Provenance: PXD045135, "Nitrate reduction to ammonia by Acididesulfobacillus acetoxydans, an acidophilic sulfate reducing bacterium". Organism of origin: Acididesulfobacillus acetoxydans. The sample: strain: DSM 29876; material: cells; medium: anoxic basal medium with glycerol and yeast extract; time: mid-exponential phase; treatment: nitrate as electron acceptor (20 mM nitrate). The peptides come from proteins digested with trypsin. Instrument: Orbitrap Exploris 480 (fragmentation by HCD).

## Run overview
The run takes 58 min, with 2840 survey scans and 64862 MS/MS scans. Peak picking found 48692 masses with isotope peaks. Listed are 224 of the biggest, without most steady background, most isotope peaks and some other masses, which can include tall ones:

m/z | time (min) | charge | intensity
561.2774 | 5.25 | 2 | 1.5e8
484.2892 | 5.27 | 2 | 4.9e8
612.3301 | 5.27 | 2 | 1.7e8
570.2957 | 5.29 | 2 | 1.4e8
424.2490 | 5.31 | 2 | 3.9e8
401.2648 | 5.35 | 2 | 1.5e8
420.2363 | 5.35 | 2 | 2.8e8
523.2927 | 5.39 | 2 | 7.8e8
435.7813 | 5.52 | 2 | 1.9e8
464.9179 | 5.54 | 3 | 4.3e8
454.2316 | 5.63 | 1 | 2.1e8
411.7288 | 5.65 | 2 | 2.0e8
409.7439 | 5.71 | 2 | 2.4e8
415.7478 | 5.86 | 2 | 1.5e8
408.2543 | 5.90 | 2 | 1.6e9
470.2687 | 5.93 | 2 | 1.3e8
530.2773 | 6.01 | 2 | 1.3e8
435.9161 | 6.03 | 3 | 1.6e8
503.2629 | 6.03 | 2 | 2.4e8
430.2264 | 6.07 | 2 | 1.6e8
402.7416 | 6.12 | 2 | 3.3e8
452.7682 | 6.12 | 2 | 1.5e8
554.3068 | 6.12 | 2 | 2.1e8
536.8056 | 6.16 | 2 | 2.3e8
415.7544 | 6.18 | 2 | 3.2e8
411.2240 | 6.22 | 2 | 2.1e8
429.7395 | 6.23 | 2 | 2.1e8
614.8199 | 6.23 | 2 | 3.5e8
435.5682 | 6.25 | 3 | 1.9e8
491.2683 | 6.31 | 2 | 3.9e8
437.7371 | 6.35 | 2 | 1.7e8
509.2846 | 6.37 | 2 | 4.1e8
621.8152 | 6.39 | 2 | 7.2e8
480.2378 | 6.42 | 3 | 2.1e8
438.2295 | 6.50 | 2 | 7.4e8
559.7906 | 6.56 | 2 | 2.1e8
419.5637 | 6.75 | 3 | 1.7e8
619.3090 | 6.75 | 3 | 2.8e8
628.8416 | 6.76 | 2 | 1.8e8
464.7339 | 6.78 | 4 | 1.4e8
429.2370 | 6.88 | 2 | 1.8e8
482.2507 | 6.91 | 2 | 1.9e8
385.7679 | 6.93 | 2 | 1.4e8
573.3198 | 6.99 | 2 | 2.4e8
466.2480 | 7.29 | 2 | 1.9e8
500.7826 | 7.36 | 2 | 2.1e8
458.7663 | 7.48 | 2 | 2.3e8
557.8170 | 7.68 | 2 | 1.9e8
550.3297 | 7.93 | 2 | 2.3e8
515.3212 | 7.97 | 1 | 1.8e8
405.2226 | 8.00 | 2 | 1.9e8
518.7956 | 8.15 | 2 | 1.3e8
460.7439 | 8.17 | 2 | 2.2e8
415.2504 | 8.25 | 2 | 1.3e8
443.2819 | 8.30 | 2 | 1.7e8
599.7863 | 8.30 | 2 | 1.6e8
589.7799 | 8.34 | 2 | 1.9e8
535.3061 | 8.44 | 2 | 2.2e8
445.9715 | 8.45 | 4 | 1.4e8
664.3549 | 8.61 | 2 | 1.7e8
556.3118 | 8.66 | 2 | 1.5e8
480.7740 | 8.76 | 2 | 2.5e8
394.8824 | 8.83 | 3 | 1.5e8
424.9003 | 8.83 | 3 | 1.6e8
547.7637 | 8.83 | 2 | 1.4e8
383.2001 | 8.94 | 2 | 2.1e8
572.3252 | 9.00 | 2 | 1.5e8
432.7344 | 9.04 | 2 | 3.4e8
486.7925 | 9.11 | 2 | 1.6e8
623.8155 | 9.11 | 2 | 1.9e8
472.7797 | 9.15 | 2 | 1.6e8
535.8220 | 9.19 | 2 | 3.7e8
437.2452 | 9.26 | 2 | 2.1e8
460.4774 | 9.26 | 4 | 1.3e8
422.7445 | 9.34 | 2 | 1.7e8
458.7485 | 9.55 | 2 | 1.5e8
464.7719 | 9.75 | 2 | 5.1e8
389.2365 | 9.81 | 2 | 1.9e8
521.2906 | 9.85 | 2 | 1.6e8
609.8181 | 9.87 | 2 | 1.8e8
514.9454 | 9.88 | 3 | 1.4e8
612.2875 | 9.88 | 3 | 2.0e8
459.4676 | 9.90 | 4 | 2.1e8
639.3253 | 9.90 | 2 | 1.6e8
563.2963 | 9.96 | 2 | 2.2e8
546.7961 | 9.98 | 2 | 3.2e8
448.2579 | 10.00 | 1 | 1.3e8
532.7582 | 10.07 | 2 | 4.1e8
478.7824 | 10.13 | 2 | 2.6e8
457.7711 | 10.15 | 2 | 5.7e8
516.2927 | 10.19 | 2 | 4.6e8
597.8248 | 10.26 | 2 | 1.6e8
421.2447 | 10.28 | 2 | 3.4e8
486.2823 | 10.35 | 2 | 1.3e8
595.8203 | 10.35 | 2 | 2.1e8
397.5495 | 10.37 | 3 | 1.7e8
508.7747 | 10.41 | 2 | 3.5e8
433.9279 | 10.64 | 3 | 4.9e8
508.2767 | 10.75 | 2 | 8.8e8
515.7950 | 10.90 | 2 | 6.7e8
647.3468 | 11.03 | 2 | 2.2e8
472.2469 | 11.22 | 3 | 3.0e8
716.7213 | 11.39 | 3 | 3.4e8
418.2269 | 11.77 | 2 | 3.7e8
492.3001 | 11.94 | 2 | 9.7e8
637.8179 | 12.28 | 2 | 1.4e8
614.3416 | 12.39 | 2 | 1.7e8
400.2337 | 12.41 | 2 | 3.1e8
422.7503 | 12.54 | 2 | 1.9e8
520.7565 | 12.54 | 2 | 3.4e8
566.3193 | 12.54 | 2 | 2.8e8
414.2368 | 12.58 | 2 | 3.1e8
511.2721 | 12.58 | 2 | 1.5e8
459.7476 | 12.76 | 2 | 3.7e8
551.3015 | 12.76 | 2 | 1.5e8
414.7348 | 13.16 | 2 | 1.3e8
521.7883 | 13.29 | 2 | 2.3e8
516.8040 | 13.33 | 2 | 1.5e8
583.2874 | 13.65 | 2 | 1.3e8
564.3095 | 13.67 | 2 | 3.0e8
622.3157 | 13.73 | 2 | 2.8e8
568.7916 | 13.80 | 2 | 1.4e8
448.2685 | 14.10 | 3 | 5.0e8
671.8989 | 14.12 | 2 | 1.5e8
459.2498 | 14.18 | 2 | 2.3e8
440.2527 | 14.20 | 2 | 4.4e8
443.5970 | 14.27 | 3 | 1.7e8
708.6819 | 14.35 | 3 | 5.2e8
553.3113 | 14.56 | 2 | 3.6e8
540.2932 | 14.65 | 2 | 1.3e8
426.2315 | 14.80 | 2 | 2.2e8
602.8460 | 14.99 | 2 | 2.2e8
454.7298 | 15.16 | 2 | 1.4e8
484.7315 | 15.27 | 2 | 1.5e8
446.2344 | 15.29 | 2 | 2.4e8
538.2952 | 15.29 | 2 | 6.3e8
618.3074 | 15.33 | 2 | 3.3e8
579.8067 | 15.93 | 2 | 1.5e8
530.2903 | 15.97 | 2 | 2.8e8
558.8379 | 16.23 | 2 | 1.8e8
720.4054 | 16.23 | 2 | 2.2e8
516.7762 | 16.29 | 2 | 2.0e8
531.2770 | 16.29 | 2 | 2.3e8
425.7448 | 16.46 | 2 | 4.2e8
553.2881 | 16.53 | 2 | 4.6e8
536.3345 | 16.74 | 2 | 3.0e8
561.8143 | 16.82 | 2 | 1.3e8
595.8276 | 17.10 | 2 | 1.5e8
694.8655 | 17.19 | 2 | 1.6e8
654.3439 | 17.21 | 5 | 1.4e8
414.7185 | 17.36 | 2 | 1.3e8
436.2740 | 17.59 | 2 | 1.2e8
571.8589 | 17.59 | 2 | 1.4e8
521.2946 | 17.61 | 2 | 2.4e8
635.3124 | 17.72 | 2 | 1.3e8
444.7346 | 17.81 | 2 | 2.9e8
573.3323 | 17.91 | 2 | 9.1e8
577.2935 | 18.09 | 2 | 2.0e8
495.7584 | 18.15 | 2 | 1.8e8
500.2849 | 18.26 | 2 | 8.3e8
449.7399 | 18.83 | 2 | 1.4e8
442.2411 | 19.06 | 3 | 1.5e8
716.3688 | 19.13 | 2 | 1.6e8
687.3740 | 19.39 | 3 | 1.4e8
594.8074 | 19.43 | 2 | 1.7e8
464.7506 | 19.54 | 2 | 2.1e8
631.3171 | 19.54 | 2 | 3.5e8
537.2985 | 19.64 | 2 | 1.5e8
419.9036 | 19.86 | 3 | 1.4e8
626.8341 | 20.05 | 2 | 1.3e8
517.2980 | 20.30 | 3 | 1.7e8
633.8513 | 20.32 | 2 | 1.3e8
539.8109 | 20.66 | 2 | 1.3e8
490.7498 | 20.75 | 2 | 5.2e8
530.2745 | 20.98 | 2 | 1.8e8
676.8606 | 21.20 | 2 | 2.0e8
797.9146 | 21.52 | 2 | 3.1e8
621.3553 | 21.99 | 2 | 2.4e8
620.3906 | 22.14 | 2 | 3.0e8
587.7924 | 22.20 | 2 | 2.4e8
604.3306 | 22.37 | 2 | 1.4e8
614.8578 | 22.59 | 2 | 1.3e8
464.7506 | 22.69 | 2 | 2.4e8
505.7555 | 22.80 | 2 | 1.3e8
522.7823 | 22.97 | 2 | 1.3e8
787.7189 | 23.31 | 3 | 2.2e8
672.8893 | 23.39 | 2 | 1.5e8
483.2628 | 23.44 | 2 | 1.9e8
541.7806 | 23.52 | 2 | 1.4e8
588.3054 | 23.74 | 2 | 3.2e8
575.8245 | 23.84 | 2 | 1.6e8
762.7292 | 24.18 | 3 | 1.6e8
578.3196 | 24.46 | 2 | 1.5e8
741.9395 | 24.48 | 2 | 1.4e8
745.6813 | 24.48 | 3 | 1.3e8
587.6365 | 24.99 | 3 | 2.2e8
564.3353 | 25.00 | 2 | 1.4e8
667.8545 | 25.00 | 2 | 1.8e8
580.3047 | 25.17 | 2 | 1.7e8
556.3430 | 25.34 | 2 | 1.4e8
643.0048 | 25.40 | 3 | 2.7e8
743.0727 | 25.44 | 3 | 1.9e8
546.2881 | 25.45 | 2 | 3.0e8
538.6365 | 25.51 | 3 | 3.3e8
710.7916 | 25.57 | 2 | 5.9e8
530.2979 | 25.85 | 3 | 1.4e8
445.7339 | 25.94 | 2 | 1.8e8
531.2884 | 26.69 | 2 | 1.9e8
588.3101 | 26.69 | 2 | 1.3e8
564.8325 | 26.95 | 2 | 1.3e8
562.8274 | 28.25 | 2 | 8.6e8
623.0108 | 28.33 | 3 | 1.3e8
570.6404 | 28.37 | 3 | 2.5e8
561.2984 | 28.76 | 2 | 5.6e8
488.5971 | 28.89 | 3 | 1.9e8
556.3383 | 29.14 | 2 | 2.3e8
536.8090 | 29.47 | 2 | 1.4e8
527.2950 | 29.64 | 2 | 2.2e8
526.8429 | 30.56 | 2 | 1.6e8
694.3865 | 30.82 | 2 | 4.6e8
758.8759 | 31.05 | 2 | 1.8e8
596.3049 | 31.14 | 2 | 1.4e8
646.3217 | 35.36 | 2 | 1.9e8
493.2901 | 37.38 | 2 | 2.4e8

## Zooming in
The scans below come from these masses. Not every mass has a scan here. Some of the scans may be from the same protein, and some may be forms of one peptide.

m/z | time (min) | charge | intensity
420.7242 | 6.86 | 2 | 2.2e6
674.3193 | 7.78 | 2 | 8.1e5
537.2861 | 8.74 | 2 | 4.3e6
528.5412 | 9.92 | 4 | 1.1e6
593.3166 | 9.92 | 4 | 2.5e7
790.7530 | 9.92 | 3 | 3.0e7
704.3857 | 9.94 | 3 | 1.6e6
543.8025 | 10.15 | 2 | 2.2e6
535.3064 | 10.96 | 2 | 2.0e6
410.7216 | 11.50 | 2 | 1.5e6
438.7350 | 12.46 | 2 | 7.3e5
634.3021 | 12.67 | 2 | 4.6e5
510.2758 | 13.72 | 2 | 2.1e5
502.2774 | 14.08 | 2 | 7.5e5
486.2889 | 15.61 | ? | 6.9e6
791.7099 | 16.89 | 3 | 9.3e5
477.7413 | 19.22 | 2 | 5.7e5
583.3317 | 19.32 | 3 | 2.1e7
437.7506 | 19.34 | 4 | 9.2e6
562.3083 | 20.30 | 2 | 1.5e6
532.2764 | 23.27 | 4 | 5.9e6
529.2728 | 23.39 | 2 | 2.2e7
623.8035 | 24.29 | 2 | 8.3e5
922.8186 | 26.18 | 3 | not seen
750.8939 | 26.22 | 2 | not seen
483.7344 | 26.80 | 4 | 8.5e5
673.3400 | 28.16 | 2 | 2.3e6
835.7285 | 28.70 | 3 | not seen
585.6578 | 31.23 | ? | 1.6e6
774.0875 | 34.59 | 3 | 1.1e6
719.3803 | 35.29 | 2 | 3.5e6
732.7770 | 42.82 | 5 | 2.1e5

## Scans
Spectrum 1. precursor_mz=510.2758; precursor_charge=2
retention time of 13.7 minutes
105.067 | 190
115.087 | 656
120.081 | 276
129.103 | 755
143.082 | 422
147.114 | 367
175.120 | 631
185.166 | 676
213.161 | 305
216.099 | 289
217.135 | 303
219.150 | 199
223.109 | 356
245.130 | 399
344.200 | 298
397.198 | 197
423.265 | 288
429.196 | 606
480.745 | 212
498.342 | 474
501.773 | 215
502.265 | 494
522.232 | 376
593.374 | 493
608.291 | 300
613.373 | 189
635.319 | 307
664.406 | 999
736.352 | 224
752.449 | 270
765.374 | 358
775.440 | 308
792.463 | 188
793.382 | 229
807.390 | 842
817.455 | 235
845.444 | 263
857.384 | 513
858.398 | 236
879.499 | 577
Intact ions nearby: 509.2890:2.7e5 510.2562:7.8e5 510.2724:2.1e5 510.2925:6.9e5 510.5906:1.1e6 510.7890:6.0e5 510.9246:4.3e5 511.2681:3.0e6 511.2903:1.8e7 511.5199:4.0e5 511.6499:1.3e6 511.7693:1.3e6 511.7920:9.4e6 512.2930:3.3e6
Sequence: VLAQAGMMAK - strong, 90%
Annotation: 147.11 -> y1 +K | 608.29 -> y6 | 736.35 -> y7 +Q | 807.39 -> y8 +A | 213.16 -> b2 +VL | 129.10 -> y1-H2O | 185.17 -> a2

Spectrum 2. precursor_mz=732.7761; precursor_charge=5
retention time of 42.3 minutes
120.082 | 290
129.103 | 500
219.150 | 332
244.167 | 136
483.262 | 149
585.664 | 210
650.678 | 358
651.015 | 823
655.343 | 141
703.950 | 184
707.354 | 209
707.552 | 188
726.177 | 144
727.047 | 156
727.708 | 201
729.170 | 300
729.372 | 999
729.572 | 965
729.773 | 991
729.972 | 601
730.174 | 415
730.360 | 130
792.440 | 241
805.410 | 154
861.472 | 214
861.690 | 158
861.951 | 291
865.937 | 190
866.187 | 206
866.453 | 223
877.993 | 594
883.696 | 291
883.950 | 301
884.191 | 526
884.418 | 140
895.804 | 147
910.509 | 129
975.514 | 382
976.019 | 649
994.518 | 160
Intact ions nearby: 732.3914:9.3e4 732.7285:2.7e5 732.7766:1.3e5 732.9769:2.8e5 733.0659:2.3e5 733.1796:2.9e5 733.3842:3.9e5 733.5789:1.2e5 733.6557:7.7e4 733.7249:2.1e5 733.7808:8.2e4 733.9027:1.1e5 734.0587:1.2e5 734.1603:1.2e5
Sequence: unidentified

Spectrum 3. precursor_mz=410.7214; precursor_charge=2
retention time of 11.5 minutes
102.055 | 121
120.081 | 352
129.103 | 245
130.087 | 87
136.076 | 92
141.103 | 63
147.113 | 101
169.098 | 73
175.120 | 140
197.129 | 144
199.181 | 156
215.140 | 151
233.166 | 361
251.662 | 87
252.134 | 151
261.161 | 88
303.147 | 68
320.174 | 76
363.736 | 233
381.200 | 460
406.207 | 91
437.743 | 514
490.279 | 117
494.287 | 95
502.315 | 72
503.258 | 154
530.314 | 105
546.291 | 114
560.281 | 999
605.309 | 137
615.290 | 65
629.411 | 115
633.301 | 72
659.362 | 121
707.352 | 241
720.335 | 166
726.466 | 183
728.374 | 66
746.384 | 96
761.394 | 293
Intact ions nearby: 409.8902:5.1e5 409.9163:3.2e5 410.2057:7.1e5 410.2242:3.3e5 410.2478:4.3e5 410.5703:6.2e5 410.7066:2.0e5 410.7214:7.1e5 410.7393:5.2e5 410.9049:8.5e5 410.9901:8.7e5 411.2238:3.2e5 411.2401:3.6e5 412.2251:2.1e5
Sequence: LFGPSGSR - very strong, 99%
Annotation: 175.12 -> y1 +R | 406.21 -> y4 +SGS | 503.26 -> y5 +P | 252.13 -> y5 2+ | 560.28 -> y6 +G | 707.35 -> y7 +F | 261.16 -> b2 +LF | 233.17 -> a2 | 120.08 -> imm(F)
Further peaks fit a co-eluting peptide: YRPIESPAPGVVARK, 4+, precursor 410.74. Ions: 147.11 -> y1 | 320.17 -> b2 | 530.31 -> b4 | 629.41 -> y6 | 726.47 -> y7 | 746.38 -> b6

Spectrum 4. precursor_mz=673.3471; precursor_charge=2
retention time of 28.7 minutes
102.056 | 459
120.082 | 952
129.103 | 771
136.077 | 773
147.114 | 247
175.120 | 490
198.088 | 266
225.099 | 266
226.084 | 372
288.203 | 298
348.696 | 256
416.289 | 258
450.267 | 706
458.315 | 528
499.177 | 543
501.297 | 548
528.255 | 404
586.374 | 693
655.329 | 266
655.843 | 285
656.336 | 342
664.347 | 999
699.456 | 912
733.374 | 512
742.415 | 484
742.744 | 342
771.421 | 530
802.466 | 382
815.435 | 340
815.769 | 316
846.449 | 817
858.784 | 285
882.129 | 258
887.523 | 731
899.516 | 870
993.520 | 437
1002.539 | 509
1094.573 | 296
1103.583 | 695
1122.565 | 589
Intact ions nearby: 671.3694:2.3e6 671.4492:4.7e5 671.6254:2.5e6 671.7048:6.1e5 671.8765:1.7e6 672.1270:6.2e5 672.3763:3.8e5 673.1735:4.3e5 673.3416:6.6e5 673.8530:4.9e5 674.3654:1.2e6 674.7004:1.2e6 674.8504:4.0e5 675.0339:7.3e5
Sequence: QNTDGMLQAVLR - strong, 90%
Annotation: 175.12 -> y1 +R | 288.20 -> y2 +L | 458.32 -> y4 +AV | 586.37 -> y5 +Q | 699.46 -> y6 +L | 887.52 -> y8 +GM | 1002.54 -> y9 +D | 1103.58 -> y10 +T | 225.10 -> b2-H2O | 226.08 -> b2-NH3 | 499.18 -> b5-NH3 | 664.35 -> precursor-H2O 2+

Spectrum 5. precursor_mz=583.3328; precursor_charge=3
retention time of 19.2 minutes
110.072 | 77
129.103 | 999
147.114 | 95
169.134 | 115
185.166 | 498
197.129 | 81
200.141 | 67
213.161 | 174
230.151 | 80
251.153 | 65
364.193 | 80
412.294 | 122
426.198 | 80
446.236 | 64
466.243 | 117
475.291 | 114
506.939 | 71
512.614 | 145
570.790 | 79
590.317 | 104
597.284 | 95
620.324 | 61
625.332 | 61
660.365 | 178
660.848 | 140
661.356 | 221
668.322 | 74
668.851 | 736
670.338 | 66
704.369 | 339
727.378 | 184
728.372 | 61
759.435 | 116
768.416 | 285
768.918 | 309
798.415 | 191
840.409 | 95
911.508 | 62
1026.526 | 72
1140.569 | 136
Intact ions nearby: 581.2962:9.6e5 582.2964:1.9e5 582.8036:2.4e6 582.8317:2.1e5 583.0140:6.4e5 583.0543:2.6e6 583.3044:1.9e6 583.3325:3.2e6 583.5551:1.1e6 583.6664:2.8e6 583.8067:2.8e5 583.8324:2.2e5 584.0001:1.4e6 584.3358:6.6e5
Sequence: IVKAPVNDLAHDLGSAK - very strong, 99%
Annotation: 147.11 -> y1 +K | 475.29 -> y5 | 590.32 -> y6 +D | 727.38 -> y7 +H | 364.19 -> y7 2+ | 798.42 -> y8 +A | 911.51 -> y9 +L | 1026.53 -> y10 +D | 1140.57 -> y11 +N | 570.79 -> y11 2+ | 620.32 -> y12 2+ +V | 668.85 -> y13 2+ +P | 704.37 -> y14 2+ +A | 768.42 -> y15 2+ +K | 512.61 -> y15 3+ | 213.16 -> b2 +IV | 412.29 -> b4 +KA | 129.10 -> y1-H2O | 200.14 -> y2-H2O | 185.17 -> a2 | 169.13 -> int PV-CO | 197.13 -> int PV | 426.20 -> int PVND | 110.07 -> imm(H) | 768.92 -> y15 2+ M+1
Further peaks fit a co-eluting peptide: TKVIVPDSAHGTNPATAAMAGYR, 4+, precursor 582.80. Ions: 230.15 -> b2 | 466.24 -> y4 | 597.28 -> y5 | 668.32 -> y6 | 840.41 -> y8

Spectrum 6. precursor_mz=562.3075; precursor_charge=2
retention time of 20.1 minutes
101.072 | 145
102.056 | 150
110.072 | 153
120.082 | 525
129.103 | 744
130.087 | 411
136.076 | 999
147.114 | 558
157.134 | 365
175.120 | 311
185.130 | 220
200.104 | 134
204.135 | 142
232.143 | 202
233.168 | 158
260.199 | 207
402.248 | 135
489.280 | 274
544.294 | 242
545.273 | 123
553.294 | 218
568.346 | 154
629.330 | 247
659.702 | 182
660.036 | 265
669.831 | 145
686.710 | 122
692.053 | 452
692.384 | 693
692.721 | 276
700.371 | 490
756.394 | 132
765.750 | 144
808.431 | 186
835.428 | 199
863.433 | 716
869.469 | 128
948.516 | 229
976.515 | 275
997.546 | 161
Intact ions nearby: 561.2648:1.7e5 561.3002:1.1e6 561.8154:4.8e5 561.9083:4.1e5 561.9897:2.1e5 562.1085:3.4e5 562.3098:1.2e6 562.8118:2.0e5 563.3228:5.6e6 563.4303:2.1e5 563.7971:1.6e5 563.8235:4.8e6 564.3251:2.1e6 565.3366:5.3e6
Sequence: unassigned

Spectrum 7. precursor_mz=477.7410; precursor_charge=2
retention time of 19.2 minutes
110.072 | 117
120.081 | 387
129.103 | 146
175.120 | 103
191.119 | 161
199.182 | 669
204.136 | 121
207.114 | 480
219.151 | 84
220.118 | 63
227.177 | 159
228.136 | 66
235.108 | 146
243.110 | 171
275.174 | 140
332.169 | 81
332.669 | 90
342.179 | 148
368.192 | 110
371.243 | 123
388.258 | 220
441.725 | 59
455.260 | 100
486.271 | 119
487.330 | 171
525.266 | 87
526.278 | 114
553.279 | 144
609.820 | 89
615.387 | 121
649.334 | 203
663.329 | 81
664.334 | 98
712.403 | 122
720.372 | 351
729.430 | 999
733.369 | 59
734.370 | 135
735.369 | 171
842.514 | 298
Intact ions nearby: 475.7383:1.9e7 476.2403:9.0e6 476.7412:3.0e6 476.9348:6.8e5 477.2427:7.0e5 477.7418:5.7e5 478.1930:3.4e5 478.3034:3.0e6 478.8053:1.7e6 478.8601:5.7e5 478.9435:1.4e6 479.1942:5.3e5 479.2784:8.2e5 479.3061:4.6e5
Sequence: SFAYDVPR - very strong, 99%
Annotation: 175.12 -> y1 +R | 371.24 -> y3 +VP | 486.27 -> y4 +D | 649.33 -> y5 +Y | 720.37 -> y6 +A | 235.11 -> b2 +SF | 207.11 -> a2 | 120.08 -> imm(F)
Further peaks fit a co-eluting peptide: LLNQVLAGK, 2+, precursor 478.30. Ions: 204.14 -> y2 | 227.18 -> b2 | 275.17 -> y3 | 388.26 -> y4 | 487.33 -> y5 | 615.39 -> y6 | 729.43 -> y7 | 842.51 -> y8

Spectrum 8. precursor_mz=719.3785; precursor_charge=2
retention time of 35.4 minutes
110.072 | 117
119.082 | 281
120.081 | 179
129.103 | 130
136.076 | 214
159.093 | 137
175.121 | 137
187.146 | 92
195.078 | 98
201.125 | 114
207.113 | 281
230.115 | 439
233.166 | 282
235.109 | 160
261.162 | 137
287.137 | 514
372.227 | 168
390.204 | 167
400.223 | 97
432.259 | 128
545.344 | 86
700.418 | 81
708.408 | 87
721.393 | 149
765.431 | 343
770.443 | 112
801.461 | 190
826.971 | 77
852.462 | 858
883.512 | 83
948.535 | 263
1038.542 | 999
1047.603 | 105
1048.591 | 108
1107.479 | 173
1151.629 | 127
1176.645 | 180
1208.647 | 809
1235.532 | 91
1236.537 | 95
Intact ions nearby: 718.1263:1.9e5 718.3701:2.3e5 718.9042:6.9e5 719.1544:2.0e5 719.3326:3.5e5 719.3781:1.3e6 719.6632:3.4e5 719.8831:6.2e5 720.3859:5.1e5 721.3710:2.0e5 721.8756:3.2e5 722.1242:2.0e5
Sequence: TQGLWSGYLSLGR - very strong, 99%
Annotation: 175.12 -> y1 +R | 432.26 -> y4 +SLG | 545.34 -> y5 +L | 708.41 -> y6 +Y | 765.43 -> y7 +G | 852.46 -> y8 +S | 1038.54 -> y9 +W | 1151.63 -> y10 +L | 1208.65 -> y11 +G | 230.12 -> b2 +TQ | 287.14 -> b3 +G | 400.22 -> b4 +L | 372.23 -> a4 | 201.13 -> int LS | 136.08 -> imm(Y) | 159.09 -> imm(W)
Further peaks fit a co-eluting peptide: FIEVFTANQVLR, 2+, precursor 718.90. Ions: 261.16 -> b2 | 390.20 -> b3 | 700.42 -> y6 | 801.46 -> y7 | 948.54 -> y8 | 1047.60 -> y9 | 1176.65 -> y10

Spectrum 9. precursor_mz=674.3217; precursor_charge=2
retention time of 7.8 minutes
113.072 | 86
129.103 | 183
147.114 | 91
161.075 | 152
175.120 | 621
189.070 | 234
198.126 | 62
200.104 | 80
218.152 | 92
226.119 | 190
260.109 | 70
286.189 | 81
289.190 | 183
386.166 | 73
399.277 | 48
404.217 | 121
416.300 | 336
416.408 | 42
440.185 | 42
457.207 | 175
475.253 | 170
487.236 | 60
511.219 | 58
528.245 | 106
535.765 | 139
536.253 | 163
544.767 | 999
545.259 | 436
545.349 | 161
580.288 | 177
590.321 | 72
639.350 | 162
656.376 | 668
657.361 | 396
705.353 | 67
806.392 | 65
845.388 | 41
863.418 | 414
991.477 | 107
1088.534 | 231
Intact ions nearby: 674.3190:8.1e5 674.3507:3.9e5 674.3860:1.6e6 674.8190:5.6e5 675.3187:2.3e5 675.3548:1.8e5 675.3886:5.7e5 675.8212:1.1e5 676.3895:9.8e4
Sequence: GMAPQGTDTAEAAK - very strong, 99%
Annotation: 147.11 -> y1 +K | 218.15 -> y2 +A | 289.19 -> y3 +A | 590.32 -> y6 +TAE | 705.35 -> y7 +D | 806.39 -> y8 +T | 863.42 -> y9 +G | 991.48 -> y10 +Q | 1088.53 -> y11 +P | 544.77 -> y11 2+ | 580.29 -> y12 2+ +A | 189.07 -> b2 +GM | 260.11 -> b3 +A | 129.10 -> y1-H2O | 487.24 -> y10-H2O 2+ | 535.77 -> y11-H2O 2+ | 536.25 -> y11-NH3 2+ | 161.08 -> a2 | 198.13 -> int PQ-CO | 226.12 -> int PQ

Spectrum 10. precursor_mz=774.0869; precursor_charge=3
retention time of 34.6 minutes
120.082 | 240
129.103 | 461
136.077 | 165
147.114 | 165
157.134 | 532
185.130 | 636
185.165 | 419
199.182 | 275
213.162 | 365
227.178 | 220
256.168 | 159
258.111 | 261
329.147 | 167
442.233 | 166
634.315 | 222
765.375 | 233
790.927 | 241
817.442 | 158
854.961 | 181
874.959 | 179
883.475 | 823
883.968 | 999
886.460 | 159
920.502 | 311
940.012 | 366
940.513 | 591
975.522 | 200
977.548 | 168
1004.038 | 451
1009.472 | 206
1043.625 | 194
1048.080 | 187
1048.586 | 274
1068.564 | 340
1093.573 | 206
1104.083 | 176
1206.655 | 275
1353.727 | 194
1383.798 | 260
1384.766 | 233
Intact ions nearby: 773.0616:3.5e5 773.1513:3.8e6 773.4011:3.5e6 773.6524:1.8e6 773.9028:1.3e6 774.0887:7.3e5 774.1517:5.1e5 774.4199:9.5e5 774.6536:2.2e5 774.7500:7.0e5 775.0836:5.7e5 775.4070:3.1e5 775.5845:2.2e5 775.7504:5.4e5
Sequence: LAEGALGQNLFLFDREGLTQK - very strong, 99%
Annotation: 147.11 -> y1 +K | 1093.57 -> y9 | 1206.66 -> y10 +L | 1353.73 -> y11 +F | 790.93 -> y13 2+ +NL | 854.96 -> y14 2+ +Q | 883.48 -> y15 2+ +G | 940.01 -> y16 2+ +L | 1004.04 -> y18 2+ +GA | 1068.56 -> y19 2+ +E | 1104.08 -> y20 2+ +A | 185.13 -> b2 +LA | 442.23 -> b5 +EGA | 129.10 -> y1-H2O | 874.96 -> y15-NH3 2+ | 157.13 -> a2 | 258.11 -> int AEG | 329.15 -> int AEGA | 120.08 -> imm(F) | 883.97 -> y15 2+ M+1 | 940.51 -> y16 2+ M+1

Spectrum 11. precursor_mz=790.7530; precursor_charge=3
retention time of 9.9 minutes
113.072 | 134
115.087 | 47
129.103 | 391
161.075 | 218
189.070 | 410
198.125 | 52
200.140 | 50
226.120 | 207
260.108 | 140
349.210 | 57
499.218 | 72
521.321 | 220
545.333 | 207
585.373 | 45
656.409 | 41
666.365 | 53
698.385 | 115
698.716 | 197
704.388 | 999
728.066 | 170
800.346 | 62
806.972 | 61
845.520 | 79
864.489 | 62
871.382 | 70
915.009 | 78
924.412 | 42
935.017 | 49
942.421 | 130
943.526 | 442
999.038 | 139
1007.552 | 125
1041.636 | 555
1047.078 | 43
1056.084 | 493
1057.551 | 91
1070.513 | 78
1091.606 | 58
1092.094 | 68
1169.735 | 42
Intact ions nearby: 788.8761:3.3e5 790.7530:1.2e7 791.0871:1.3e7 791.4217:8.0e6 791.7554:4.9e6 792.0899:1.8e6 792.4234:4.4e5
Compared with scan 9, this peptide measures about 1022.61 Da heavier. Shared peaks include that scan's b2 and b3. Shifted by that mass, divided by the ion's charge: scan 9's y1 to 1169.74 (y11 here), y11 2+ to 1056.08 (y21 2+ here), y12 2+ to 1091.61 (y22 2+ here).
Sequence: GMAPQGTDTAEAAKPVTAKPVTTK - very strong, 99%
Annotation: 349.21 -> y3 +TTK | 545.33 -> y5 +PV | 845.52 -> y8 +TAK | 1041.64 -> y10 +PV | 521.32 -> y10 2+ | 1169.74 -> y11 +K | 585.37 -> y11 2+ | 656.41 -> y13 2+ +AA | 806.97 -> y16 2+ +TAE | 864.49 -> y17 2+ +D | 915.01 -> y18 2+ +T | 943.53 -> y19 2+ +G | 1007.55 -> y20 2+ +Q | 1056.08 -> y21 2+ +P | 704.39 -> y21 3+ | 1091.61 -> y22 2+ +A | 728.07 -> y22 3+ | 189.07 -> b2 +GM | 260.11 -> b3 +A | 129.10 -> y1-H2O | 935.02 -> y19-NH3 2+ | 999.04 -> y20-NH3 2+ | 1047.08 -> y21-H2O 2+ | 161.08 -> a2 | 198.13 -> int PQ-CO | 200.14 -> int AK | 226.12 -> int PQ | 499.22 -> int PQGTD

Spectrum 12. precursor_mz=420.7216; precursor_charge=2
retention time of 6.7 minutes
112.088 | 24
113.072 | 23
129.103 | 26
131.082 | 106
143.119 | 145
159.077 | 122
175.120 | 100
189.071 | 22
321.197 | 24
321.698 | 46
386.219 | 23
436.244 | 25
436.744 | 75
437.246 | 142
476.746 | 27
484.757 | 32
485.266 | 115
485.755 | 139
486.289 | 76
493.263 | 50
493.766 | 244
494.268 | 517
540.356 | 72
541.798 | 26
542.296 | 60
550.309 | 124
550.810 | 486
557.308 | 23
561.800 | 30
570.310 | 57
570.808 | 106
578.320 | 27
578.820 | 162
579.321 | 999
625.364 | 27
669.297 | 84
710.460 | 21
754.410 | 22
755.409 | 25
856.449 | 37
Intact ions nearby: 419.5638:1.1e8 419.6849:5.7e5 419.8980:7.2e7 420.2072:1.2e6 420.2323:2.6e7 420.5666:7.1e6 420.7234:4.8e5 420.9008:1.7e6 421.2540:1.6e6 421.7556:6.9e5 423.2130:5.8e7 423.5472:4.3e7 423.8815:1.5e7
Sequence: unknown

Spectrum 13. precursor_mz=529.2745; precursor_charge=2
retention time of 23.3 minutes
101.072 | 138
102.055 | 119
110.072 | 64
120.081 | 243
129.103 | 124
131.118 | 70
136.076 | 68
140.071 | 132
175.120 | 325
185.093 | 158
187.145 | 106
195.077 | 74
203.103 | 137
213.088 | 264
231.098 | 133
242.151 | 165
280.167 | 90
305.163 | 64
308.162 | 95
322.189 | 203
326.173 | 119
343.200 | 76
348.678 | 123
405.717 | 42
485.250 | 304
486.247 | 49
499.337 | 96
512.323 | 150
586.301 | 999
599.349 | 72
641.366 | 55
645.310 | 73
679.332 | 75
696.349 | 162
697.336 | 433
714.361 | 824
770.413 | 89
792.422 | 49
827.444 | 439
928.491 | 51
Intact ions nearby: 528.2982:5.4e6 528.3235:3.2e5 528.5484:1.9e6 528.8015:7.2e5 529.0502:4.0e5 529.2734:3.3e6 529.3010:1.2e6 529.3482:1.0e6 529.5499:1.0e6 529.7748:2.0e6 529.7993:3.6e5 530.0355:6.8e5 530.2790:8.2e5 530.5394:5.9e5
Sequence: ETLQTYFR - very strong, 99%
Annotation: 175.12 -> y1 +R | 322.19 -> y2 +F | 485.25 -> y3 +Y | 586.30 -> y4 +T | 714.36 -> y5 +Q | 827.44 -> y6 +L | 928.49 -> y7 +T | 231.10 -> b2 +ET | 305.16 -> y2-NH3 | 696.35 -> y5-H2O | 697.34 -> y5-NH3 | 348.68 -> y5-H2O 2+ | 405.72 -> y6-NH3 2+ | 213.09 -> b2-H2O | 326.17 -> b3-H2O | 102.06 -> a1 | 203.10 -> a2 | 242.15 -> int LQ | 343.20 -> int TLQ | 101.07 -> imm(Q) | 120.08 -> imm(F) | 136.08 -> imm(Y)

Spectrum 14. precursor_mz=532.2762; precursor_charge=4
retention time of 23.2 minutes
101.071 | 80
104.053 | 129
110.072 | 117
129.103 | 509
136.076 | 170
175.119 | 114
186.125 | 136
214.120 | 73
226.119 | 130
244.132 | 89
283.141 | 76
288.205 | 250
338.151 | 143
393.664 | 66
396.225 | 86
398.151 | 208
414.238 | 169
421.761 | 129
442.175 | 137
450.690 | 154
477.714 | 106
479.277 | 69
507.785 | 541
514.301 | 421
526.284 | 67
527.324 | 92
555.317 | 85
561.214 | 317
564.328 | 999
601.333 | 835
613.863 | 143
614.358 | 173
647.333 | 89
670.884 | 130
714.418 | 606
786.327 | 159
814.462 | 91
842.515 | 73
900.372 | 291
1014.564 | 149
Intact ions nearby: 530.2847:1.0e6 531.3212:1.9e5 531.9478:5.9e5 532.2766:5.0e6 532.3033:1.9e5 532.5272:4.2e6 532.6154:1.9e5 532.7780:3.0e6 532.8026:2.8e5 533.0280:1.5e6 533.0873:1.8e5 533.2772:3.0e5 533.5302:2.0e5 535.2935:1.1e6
Sequence: MEHYPQNVLGDKLSPELR - very strong, 99%
Annotation: 175.12 -> y1 +R | 288.21 -> y2 +L | 514.30 -> y4 +PE | 601.33 -> y5 +S | 714.42 -> y6 +L | 842.52 -> y7 +K | 421.76 -> y7 2+ | 479.28 -> y8 2+ +D | 1014.56 -> y9 +G | 507.79 -> y9 2+ | 564.33 -> y10 2+ +L | 613.86 -> y11 2+ +V | 670.88 -> y12 2+ +N | 398.15 -> b3 +MEH | 561.21 -> b4 +Y | 786.33 -> b6 +PQ | 393.66 -> b6 2+ | 900.37 -> b7 +N | 450.69 -> b7 2+ | 555.32 -> y10-H2O 2+ | 442.18 -> b7-NH3 2+ | 186.13 -> int NV-CO | 214.12 -> int NV | 226.12 -> int PQ | 244.13 -> int DK | 414.24 -> int LGDK | 101.07 -> imm(Q) | 104.05 -> imm(M) | 110.07 -> imm(H) | 136.08 -> imm(Y)

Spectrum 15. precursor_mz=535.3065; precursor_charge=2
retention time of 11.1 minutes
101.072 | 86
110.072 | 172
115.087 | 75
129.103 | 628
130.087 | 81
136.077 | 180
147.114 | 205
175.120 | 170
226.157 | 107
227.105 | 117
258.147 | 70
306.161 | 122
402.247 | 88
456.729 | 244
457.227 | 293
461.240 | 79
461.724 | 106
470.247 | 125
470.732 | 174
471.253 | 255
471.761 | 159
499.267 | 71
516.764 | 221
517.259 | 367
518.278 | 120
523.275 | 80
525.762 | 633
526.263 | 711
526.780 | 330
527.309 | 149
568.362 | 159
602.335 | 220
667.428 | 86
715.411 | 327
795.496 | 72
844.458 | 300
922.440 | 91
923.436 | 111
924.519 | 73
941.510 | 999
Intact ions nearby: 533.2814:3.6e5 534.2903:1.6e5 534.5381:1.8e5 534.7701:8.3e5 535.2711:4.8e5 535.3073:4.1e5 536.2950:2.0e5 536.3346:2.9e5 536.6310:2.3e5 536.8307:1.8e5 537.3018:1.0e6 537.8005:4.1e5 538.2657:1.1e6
Sequence: KPELAELNR - very strong, 99%
Annotation: 175.12 -> y1 +R | 402.25 -> y3 +LN | 602.34 -> y5 +AE | 715.41 -> y6 +L | 844.46 -> y7 +E | 941.51 -> y8 +P | 471.25 -> y8 2+ | 226.16 -> b2 +KP

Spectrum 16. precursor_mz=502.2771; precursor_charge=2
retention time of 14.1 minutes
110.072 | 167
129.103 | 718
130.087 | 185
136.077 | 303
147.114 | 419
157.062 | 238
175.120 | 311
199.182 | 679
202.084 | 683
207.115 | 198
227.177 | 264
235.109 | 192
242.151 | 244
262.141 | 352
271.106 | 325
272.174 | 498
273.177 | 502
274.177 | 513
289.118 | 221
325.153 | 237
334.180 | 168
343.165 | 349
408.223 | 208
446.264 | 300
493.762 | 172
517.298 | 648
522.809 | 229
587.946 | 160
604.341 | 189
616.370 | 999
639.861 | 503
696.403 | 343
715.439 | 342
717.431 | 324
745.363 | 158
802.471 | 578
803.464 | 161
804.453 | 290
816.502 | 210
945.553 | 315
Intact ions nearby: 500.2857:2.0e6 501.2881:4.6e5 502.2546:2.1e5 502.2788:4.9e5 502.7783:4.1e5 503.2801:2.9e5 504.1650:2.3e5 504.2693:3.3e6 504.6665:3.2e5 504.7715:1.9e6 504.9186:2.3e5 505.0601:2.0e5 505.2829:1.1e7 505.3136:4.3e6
Sequence: SNSVVAAIDK - very strong, 99%
Annotation: 147.11 -> y1 +K | 262.14 -> y2 +D | 446.26 -> y4 +AI | 517.30 -> y5 +A | 616.37 -> y6 +V | 715.44 -> y7 +V | 802.47 -> y8 +S | 202.08 -> b2 +SN | 289.12 -> b3 +S | 129.10 -> y1-H2O | 130.09 -> y1-NH3 | 271.11 -> b3-H2O | 493.76 -> precursor-NH3 2+ | 242.15 -> int VAA

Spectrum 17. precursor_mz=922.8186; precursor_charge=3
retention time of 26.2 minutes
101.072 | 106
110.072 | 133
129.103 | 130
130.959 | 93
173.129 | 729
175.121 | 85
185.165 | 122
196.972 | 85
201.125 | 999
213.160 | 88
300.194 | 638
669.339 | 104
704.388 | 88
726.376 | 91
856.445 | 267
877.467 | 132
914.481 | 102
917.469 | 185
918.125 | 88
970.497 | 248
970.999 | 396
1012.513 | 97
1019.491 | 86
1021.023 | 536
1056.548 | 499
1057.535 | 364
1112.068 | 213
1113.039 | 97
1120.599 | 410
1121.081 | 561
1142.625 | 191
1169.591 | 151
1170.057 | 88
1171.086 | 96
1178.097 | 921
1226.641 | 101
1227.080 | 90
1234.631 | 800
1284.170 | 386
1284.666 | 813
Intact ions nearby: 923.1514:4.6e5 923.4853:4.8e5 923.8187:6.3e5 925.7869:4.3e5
Sequence: no confident match

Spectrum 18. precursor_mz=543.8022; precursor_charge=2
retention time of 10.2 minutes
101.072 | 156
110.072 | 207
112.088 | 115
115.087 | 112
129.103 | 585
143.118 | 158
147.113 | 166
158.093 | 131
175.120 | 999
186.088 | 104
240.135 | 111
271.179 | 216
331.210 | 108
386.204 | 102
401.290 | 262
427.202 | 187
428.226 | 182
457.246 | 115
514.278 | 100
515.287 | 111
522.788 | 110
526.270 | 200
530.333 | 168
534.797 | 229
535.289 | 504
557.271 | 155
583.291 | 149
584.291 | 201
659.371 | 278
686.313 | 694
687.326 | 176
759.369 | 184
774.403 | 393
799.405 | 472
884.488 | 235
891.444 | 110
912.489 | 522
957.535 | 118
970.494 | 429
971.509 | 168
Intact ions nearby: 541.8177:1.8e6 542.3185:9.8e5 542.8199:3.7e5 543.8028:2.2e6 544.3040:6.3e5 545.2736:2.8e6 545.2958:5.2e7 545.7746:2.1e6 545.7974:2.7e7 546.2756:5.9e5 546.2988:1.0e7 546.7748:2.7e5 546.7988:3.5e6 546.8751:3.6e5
Sequence: VGRDEEILR - very strong, 99%
Annotation: 175.12 -> y1 +R | 401.29 -> y3 +IL | 530.33 -> y4 +E | 659.37 -> y5 +E | 774.40 -> y6 +D | 428.23 -> b4 | 557.27 -> b5 +E | 686.31 -> b6 +E | 799.41 -> b7 +I | 912.49 -> b8 +L | 158.09 -> y1-NH3 | 271.18 -> y2-NH3 | 457.25 -> y7-NH3 2+ | 970.49 -> y8-NH3 | 129.10 -> a2 | 884.49 -> a8 | 534.80 -> precursor-H2O 2+ | 535.29 -> precursor-NH3 2+ | 112.09 -> imm(R-NH3)

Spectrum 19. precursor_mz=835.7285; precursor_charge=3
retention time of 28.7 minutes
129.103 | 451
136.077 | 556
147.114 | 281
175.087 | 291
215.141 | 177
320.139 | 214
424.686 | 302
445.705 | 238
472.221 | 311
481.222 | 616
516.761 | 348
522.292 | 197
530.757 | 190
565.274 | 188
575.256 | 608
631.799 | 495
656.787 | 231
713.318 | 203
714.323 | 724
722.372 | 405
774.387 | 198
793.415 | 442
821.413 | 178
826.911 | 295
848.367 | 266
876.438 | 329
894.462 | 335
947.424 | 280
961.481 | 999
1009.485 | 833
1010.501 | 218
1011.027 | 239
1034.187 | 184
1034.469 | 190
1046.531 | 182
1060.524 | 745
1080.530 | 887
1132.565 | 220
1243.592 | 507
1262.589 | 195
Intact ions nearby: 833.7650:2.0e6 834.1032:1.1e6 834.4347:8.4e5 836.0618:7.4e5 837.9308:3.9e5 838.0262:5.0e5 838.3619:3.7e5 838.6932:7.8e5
Sequence: no peptide assigned

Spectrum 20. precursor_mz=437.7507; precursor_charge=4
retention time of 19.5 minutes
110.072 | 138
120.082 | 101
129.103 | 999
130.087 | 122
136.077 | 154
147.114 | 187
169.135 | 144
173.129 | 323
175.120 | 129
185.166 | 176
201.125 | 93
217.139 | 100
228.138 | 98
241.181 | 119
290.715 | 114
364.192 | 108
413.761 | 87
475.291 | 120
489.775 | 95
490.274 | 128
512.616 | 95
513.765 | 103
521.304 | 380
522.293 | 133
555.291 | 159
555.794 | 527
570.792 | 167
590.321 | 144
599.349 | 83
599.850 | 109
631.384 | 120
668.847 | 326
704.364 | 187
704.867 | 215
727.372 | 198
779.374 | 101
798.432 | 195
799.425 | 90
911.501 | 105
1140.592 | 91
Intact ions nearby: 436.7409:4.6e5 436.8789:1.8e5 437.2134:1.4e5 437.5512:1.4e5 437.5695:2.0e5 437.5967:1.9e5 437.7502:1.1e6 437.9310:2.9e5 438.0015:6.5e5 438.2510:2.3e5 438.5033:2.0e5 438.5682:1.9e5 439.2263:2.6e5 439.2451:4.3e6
The same neutral mass as scan 5, in a different charge state and at about the same time. The peaks in common include scan 5's y7 2+, y8, y9, y11, y11 2+, y13 2+, y14 2+ and y15 3+.
Sequence: IVKAPVNDLAHDLGSAK - very strong, 99%
Annotation: 147.11 -> y1 +K | 475.29 -> y5 | 590.32 -> y6 +D | 727.37 -> y7 +H | 364.19 -> y7 2+ | 798.43 -> y8 +A | 911.50 -> y9 +L | 513.77 -> y10 2+ +D | 1140.59 -> y11 +N | 570.79 -> y11 2+ | 668.85 -> y13 2+ +PV | 704.36 -> y14 2+ +A | 512.62 -> y15 3+ +K | 129.10 -> y1-H2O | 130.09 -> y1-NH3 | 201.13 -> y2-NH3 | 185.17 -> a2 | 110.07 -> imm(H) | 704.87 -> y14 2+ M+1

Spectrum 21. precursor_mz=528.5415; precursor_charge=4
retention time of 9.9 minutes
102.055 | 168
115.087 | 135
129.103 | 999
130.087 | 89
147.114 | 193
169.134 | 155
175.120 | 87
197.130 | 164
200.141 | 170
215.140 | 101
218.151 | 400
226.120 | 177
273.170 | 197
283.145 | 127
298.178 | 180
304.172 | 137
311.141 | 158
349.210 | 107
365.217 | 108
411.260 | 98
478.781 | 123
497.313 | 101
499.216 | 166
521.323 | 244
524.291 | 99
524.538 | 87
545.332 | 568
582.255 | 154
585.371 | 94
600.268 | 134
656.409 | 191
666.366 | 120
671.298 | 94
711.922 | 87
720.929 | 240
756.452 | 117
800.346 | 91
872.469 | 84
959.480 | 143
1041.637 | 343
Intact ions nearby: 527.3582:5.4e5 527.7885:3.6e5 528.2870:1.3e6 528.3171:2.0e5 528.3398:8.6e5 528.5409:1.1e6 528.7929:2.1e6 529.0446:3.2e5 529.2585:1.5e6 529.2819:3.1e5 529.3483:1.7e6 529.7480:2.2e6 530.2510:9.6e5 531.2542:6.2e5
Relative to scan 11, the neutral mass is about 259.10 Da lighter. The two peak together, so the shorter may have broken off the longer in the ion source. Recurring here: scan 11's y3, y5, y10, y10 2+, y11 2+ and y13 2+.
Sequence: PQGTDTAEAAKPVTAKPVTTK - very strong, 99%
Annotation: 147.11 -> y1 +K | 349.21 -> y3 +TT | 545.33 -> y5 +PV | 273.17 -> y5 2+ | 1041.64 -> y10 | 521.32 -> y10 2+ | 585.37 -> y11 2+ +K | 656.41 -> y13 2+ +AA | 720.93 -> y14 2+ +E | 756.45 -> y15 2+ +A | 226.12 -> b2 +PQ | 283.15 -> b3 +G | 499.22 -> b5 +TD | 600.27 -> b6 +T | 671.30 -> b7 +A | 800.35 -> b8 +E | 129.10 -> y1-H2O | 130.09 -> y1-NH3 | 711.92 -> y14-H2O 2+ | 582.26 -> b6-H2O | 524.29 -> precursor-NH3 4+ | 169.13 -> int PV-CO | 197.13 -> int PV | 200.14 -> int AK | 298.18 -> int PVT | 497.31 -> int PVTAK | 102.06 -> imm(E) | 524.54 -> precursor-NH3 4+ M+1

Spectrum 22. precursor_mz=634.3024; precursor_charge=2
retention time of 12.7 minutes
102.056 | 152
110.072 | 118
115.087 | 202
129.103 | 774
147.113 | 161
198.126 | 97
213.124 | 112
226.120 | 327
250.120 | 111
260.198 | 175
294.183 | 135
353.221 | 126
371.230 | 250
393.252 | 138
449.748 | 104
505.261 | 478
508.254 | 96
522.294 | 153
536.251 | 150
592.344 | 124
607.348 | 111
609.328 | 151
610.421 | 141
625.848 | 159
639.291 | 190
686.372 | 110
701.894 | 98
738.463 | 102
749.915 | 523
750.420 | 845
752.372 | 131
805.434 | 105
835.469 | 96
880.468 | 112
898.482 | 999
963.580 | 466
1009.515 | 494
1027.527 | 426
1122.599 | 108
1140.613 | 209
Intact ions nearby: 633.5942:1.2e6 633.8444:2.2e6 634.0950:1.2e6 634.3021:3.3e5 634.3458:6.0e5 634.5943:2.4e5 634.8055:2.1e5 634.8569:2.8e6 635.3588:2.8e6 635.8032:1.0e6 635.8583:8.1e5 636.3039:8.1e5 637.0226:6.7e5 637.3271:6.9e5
Sequence: NYNEDGTLVSR - weak, 60% / anything else - weak, 40%
Annotation: 250.12 -> a2 | 102.06 -> imm(E)
Further peaks fit a co-eluting peptide: KIEPGHFAEIK, 2+, precursor 634.86. Ions: 147.11 -> y1 | 260.20 -> y2 | 371.23 -> b3 | 607.35 -> y5 | 880.47 -> b8 | 898.48 -> y8 | 1009.52 -> b9 | 1027.53 -> y9 | 1122.60 -> b10

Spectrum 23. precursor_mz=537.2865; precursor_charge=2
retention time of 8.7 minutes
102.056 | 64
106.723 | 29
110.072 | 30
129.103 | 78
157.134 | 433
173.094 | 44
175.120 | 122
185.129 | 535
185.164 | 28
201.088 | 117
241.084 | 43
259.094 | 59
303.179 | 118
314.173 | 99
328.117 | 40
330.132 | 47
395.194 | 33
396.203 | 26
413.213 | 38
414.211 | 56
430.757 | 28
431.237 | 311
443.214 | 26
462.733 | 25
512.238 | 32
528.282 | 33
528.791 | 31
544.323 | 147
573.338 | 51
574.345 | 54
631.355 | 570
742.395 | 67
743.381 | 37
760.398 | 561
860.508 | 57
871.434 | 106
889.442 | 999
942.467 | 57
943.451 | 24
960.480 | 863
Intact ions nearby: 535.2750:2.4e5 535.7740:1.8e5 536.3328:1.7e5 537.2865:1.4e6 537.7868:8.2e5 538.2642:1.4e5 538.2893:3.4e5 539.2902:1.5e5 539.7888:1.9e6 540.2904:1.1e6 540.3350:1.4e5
Sequence: IAEESIQQR - very strong, 99%
Annotation: 175.12 -> y1 +R | 303.18 -> y2 +Q | 431.24 -> y3 +Q | 544.32 -> y4 +I | 631.36 -> y5 +S | 760.40 -> y6 +E | 889.44 -> y7 +E | 960.48 -> y8 +A | 185.13 -> b2 +IA | 314.17 -> b3 +E | 443.21 -> b4 +E | 414.21 -> y3-NH3 | 742.40 -> y6-H2O | 871.43 -> y7-H2O | 942.47 -> y8-H2O | 943.45 -> y8-NH3 | 512.24 -> b5-H2O | 157.13 -> a2 | 528.28 -> precursor-H2O 2+ | 173.09 -> int AE-CO | 201.09 -> int AE | 241.08 -> int EE-H2O | 259.09 -> int EE | 330.13 -> int AEE | 102.06 -> imm(E)

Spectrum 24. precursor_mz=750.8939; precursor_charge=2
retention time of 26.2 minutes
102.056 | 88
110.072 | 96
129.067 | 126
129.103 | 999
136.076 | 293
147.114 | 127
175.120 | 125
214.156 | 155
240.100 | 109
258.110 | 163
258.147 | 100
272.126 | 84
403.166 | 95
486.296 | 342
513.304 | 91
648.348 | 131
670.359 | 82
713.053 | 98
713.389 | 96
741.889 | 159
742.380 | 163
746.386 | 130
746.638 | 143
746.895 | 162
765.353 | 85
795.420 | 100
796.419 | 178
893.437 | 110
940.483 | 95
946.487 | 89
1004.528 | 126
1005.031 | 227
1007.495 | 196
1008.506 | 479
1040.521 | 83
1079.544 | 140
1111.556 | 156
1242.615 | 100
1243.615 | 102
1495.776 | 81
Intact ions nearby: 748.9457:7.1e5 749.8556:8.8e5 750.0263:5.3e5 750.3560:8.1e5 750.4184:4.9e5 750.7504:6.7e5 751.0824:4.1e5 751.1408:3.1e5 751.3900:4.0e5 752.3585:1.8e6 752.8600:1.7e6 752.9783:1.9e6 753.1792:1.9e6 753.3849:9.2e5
Sequence: QIIEDEMGVPLEK - weak, 60% / anything else - weak, 40%
Annotation: 147.11 -> y1 +K | 486.30 -> y4 +PLE | 129.10 -> y1-H2O | 258.15 -> y2-H2O | 1242.62 -> y11-NH3 | 214.16 -> a2 | 741.89 -> precursor-H2O 2+ | 742.38 -> precursor-NH3 2+ | 102.06 -> imm(E) | 1243.62 -> y11-NH3 M+1

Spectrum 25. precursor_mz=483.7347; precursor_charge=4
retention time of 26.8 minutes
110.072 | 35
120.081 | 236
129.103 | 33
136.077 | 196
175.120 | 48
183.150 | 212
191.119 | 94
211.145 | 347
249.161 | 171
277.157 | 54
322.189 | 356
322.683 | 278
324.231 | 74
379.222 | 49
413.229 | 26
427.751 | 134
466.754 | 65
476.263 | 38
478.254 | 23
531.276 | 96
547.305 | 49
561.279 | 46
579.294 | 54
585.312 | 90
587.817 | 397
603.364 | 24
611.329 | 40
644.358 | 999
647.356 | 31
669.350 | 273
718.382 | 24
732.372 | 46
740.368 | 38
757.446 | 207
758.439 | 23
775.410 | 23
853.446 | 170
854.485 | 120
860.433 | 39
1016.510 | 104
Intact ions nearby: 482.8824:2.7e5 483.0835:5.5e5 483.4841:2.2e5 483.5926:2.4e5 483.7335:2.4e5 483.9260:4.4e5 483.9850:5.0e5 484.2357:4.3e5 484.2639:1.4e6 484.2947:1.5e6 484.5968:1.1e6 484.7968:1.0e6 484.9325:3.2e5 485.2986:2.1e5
Sequence: AFLEHWDETAFTAHTR - strong, 90%
Annotation: 175.12 -> y1 +R | 413.23 -> y3 +HT | 585.31 -> y5 +TA | 732.37 -> y6 +F | 191.12 -> a2 | 110.07 -> imm(H) | 120.08 -> imm(F)
Further peaks fit a co-eluting peptide: LPLPAGIMR, 2+, precursor 484.29. Ions: 211.15 -> b2 | 324.23 -> b3 | 476.26 -> y4 | 547.31 -> y5 | 644.36 -> y6

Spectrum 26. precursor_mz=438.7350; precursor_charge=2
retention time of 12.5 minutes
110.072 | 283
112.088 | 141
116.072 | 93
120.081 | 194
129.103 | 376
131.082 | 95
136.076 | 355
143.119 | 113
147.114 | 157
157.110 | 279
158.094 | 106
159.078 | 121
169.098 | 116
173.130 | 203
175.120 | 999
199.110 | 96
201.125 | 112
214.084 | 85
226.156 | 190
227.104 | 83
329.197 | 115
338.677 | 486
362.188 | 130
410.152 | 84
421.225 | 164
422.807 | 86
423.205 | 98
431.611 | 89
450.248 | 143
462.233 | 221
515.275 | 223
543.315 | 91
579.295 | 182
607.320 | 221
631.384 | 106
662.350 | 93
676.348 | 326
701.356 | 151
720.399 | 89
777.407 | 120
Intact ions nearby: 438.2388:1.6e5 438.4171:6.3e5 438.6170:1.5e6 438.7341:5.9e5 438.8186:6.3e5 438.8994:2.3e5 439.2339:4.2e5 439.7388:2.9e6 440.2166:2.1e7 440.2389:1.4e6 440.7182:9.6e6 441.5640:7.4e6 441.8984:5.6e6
Sequence: LSPEFQR - strong, 85% / anything else - very weak, 15%
Annotation: 175.12 -> y1 +R | 450.25 -> y3 +FQ | 579.30 -> y4 +E | 676.35 -> y5 +P | 338.68 -> y5 2+ | 201.13 -> b2 +LS | 157.11 -> y1-H2O | 158.09 -> y1-NH3 | 173.13 -> a2 | 112.09 -> imm(R-NH3) | 120.08 -> imm(F)

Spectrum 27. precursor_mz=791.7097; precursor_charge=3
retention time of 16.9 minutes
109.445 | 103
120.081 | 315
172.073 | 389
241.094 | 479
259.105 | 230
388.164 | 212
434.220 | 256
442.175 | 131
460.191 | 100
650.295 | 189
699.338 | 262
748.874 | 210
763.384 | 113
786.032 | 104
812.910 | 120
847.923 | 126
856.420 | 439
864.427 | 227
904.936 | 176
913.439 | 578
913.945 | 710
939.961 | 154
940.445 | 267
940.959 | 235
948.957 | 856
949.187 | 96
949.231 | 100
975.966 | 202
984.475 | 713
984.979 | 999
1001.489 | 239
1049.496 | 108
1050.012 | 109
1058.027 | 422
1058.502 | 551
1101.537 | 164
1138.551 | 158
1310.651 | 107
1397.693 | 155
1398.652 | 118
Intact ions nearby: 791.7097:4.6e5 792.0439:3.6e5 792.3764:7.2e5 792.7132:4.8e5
Sequence: NGSFAANSQVSATHHTITDMAGR - very strong, 99%
Annotation: 434.22 -> y4 | 650.30 -> y6 +TD | 763.38 -> y7 +I | 864.43 -> y8 +T | 1001.49 -> y9 +H | 1138.55 -> y10 +H | 1310.65 -> y12 +AT | 699.34 -> y13 2+ +S | 748.87 -> y14 2+ +V | 812.91 -> y15 2+ +Q | 856.42 -> y16 2+ +S | 913.44 -> y17 2+ +N | 948.96 -> y18 2+ +A | 984.48 -> y19 2+ +A | 1058.03 -> y20 2+ +F | 1101.54 -> y21 2+ +S | 172.07 -> b2 +NG | 259.11 -> b3 +S | 904.94 -> y17-NH3 2+ | 939.96 -> y18-H2O 2+ | 940.45 -> y18-NH3 2+ | 975.97 -> y19-NH3 2+ | 1049.50 -> y20-NH3 2+ | 241.09 -> b3-H2O | 388.16 -> b4-H2O | 460.19 -> b5-NH3 | 786.03 -> precursor-NH3 3+ | 120.08 -> imm(F) | 913.95 -> y17 2+ M+1 | 984.98 -> y19 2+ M+1

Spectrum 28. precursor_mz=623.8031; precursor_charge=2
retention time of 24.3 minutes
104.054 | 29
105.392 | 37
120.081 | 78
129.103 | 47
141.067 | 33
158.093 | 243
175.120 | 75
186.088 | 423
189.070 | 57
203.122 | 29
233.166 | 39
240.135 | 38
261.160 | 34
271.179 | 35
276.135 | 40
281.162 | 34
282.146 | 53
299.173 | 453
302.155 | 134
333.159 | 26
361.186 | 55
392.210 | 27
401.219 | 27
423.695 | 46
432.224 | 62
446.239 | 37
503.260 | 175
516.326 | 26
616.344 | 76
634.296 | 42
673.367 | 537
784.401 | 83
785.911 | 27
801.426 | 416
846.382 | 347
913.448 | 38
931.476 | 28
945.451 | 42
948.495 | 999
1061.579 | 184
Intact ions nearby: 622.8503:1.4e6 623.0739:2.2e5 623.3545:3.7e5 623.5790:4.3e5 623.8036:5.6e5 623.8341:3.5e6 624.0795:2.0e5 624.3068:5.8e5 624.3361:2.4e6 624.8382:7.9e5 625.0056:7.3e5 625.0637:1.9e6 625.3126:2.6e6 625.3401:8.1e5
Sequence: MGIVPDDVNMR - very strong, 99%
Annotation: 175.12 -> y1 +R | 634.30 -> y5 | 846.38 -> y7 +PD | 423.70 -> y7 2+ | 945.45 -> y8 +V | 189.07 -> b2 +MG | 302.16 -> b3 +I | 401.22 -> b4 +V | 158.09 -> y1-NH3 | 104.05 -> imm(M)
Further peaks fit a co-eluting peptide: NAIFQGIAAGER, 2+, precursor 623.83. Ions: 186.09 -> b2 | 299.17 -> b3 | 361.19 -> y3 | 432.22 -> y4 | 446.24 -> b4 | 503.26 -> y5 | 616.34 -> y6 | 673.37 -> y7 | 801.43 -> y8 | 948.50 -> y9 | 1061.58 -> y10

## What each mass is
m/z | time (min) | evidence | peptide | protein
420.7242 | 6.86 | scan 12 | not assigned | -
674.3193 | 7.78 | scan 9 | GMAPQGTDTAEAAK | Pyruvate ferredoxin/flavodoxin oxidoreductase protein (A0A8S0XV34)
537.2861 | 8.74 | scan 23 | IAEESIQQR | DNA polymerase III, clamp loader complex, gamma/delta/delta subunit, C-terminal (A0A8S0WG33)
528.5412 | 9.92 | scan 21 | PQGTDTAEAAKPVTAKPVTTK | Pyruvate ferredoxin/flavodoxin oxidoreductase protein (A0A8S0XV34)
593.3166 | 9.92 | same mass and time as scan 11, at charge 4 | GMAPQGTDTAEAAKPVTAKPVTTK | Pyruvate ferredoxin/flavodoxin oxidoreductase protein (A0A8S0XV34)
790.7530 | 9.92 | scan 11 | GMAPQGTDTAEAAKPVTAKPVTTK | Pyruvate ferredoxin/flavodoxin oxidoreductase protein (A0A8S0XV34)
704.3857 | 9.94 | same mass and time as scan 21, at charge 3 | PQGTDTAEAAKPVTAKPVTTK | Pyruvate ferredoxin/flavodoxin oxidoreductase protein (A0A8S0XV34)
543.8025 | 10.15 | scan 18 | VGRDEEILR | pxpA
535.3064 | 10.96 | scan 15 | KPELAELNR | Pyruvate ferredoxin/flavodoxin oxidoreductase protein (A0A8S0XV34)
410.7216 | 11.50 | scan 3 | LFGPSGSR | pxpA
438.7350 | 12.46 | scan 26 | LSPEFQR | B-box zinc finger (A0A8S0WHG1)
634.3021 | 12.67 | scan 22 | NYNEDGTLVSR (uncertain) | pxpA, if the peptide is right
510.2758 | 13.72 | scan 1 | VLAQAGMMAK | Pyruvate ferredoxin/flavodoxin oxidoreductase protein (A0A8S0XV34)
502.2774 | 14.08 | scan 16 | SNSVVAAIDK | DNA polymerase III, clamp loader complex, gamma/delta/delta subunit, C-terminal (A0A8S0WG33)
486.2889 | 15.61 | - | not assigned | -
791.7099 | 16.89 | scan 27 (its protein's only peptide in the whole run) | NGSFAANSQVSATHHTITDMAGR | ABC transporter periplasmic binding domain protein (A0A8S0VYQ6) (rests on one peptide)
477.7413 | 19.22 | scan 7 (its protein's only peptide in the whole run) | SFAYDVPR | Glycosyl transferase 2 (A0A8S0WM29) (rests on one peptide)
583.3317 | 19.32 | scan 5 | IVKAPVNDLAHDLGSAK | Pyruvate ferredoxin/flavodoxin oxidoreductase protein (A0A8S0XV34)
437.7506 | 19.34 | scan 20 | IVKAPVNDLAHDLGSAK | Pyruvate ferredoxin/flavodoxin oxidoreductase protein (A0A8S0XV34)
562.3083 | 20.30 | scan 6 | not assigned | -
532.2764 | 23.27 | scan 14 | MEHYPQNVLGDKLSPELR | Homeodomain-like (A0A8S0XD72)
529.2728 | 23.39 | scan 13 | ETLQTYFR | Homeodomain-like (A0A8S0XD72)
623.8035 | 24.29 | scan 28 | MGIVPDDVNMR | ABC-1 domain protein (A0A8S0VVX7)
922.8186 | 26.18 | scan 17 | not assigned | -
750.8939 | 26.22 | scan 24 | QIIEDEMGVPLEK (uncertain) | ABC-1 domain protein (A0A8S0VVX7), if the peptide is right
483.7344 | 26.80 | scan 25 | AFLEHWDETAFTAHTR | Homeodomain-like (A0A8S0XD72)
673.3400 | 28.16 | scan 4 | QNTDGMLQAVLR | ABC-1 domain protein (A0A8S0VVX7)
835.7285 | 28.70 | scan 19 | not assigned | -
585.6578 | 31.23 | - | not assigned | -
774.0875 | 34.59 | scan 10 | LAEGALGQNLFLFDREGLTQK | Cell division protein FtsQ (A0A8S0WQV4)
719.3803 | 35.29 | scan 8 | TQGLWSGYLSLGR | Homeodomain-like (A0A8S0XD72)
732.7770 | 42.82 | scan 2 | not assigned | -

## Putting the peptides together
- Scans 1, 5, 9, 11, 15, 20 and 21: 6 peptides of Pyruvate ferredoxin/flavodoxin oxidoreductase protein (DEACI_0623, A0A8S0XV34). These scans cover residues 10-33, 50-59, 138-154 and 187-195 of its 208 residues.
- Scans 3 and 18: 2 peptides of 5-oxoprolinase subunit A (pxpA, A0A8S0Y1J9). These scans cover residues 18-26 and 141-148 of its 250 residues. Scan 22 may belong here too.
- Scans 4 and 28: 2 peptides of ABC-1 domain protein (DEACI_0845, A0A8S0VVX7). These scans cover residues 328-350 of its 555 residues. Scan 24 may belong here too.
- Scans 8, 13, 14 and 25: 4 peptides of Homeodomain-like (DEACI_4029, A0A8S0XD72). These scans cover residues 4-19, 113-125 and 159-184 of its 236 residues.
- Scans 16 and 23: 2 peptides of DNA polymerase III, clamp loader complex, gamma/delta/delta subunit, C-terminal (DEACI_1484, A0A8S0WG33). These scans cover residues 236-244 and 346-355 of its 438 residues.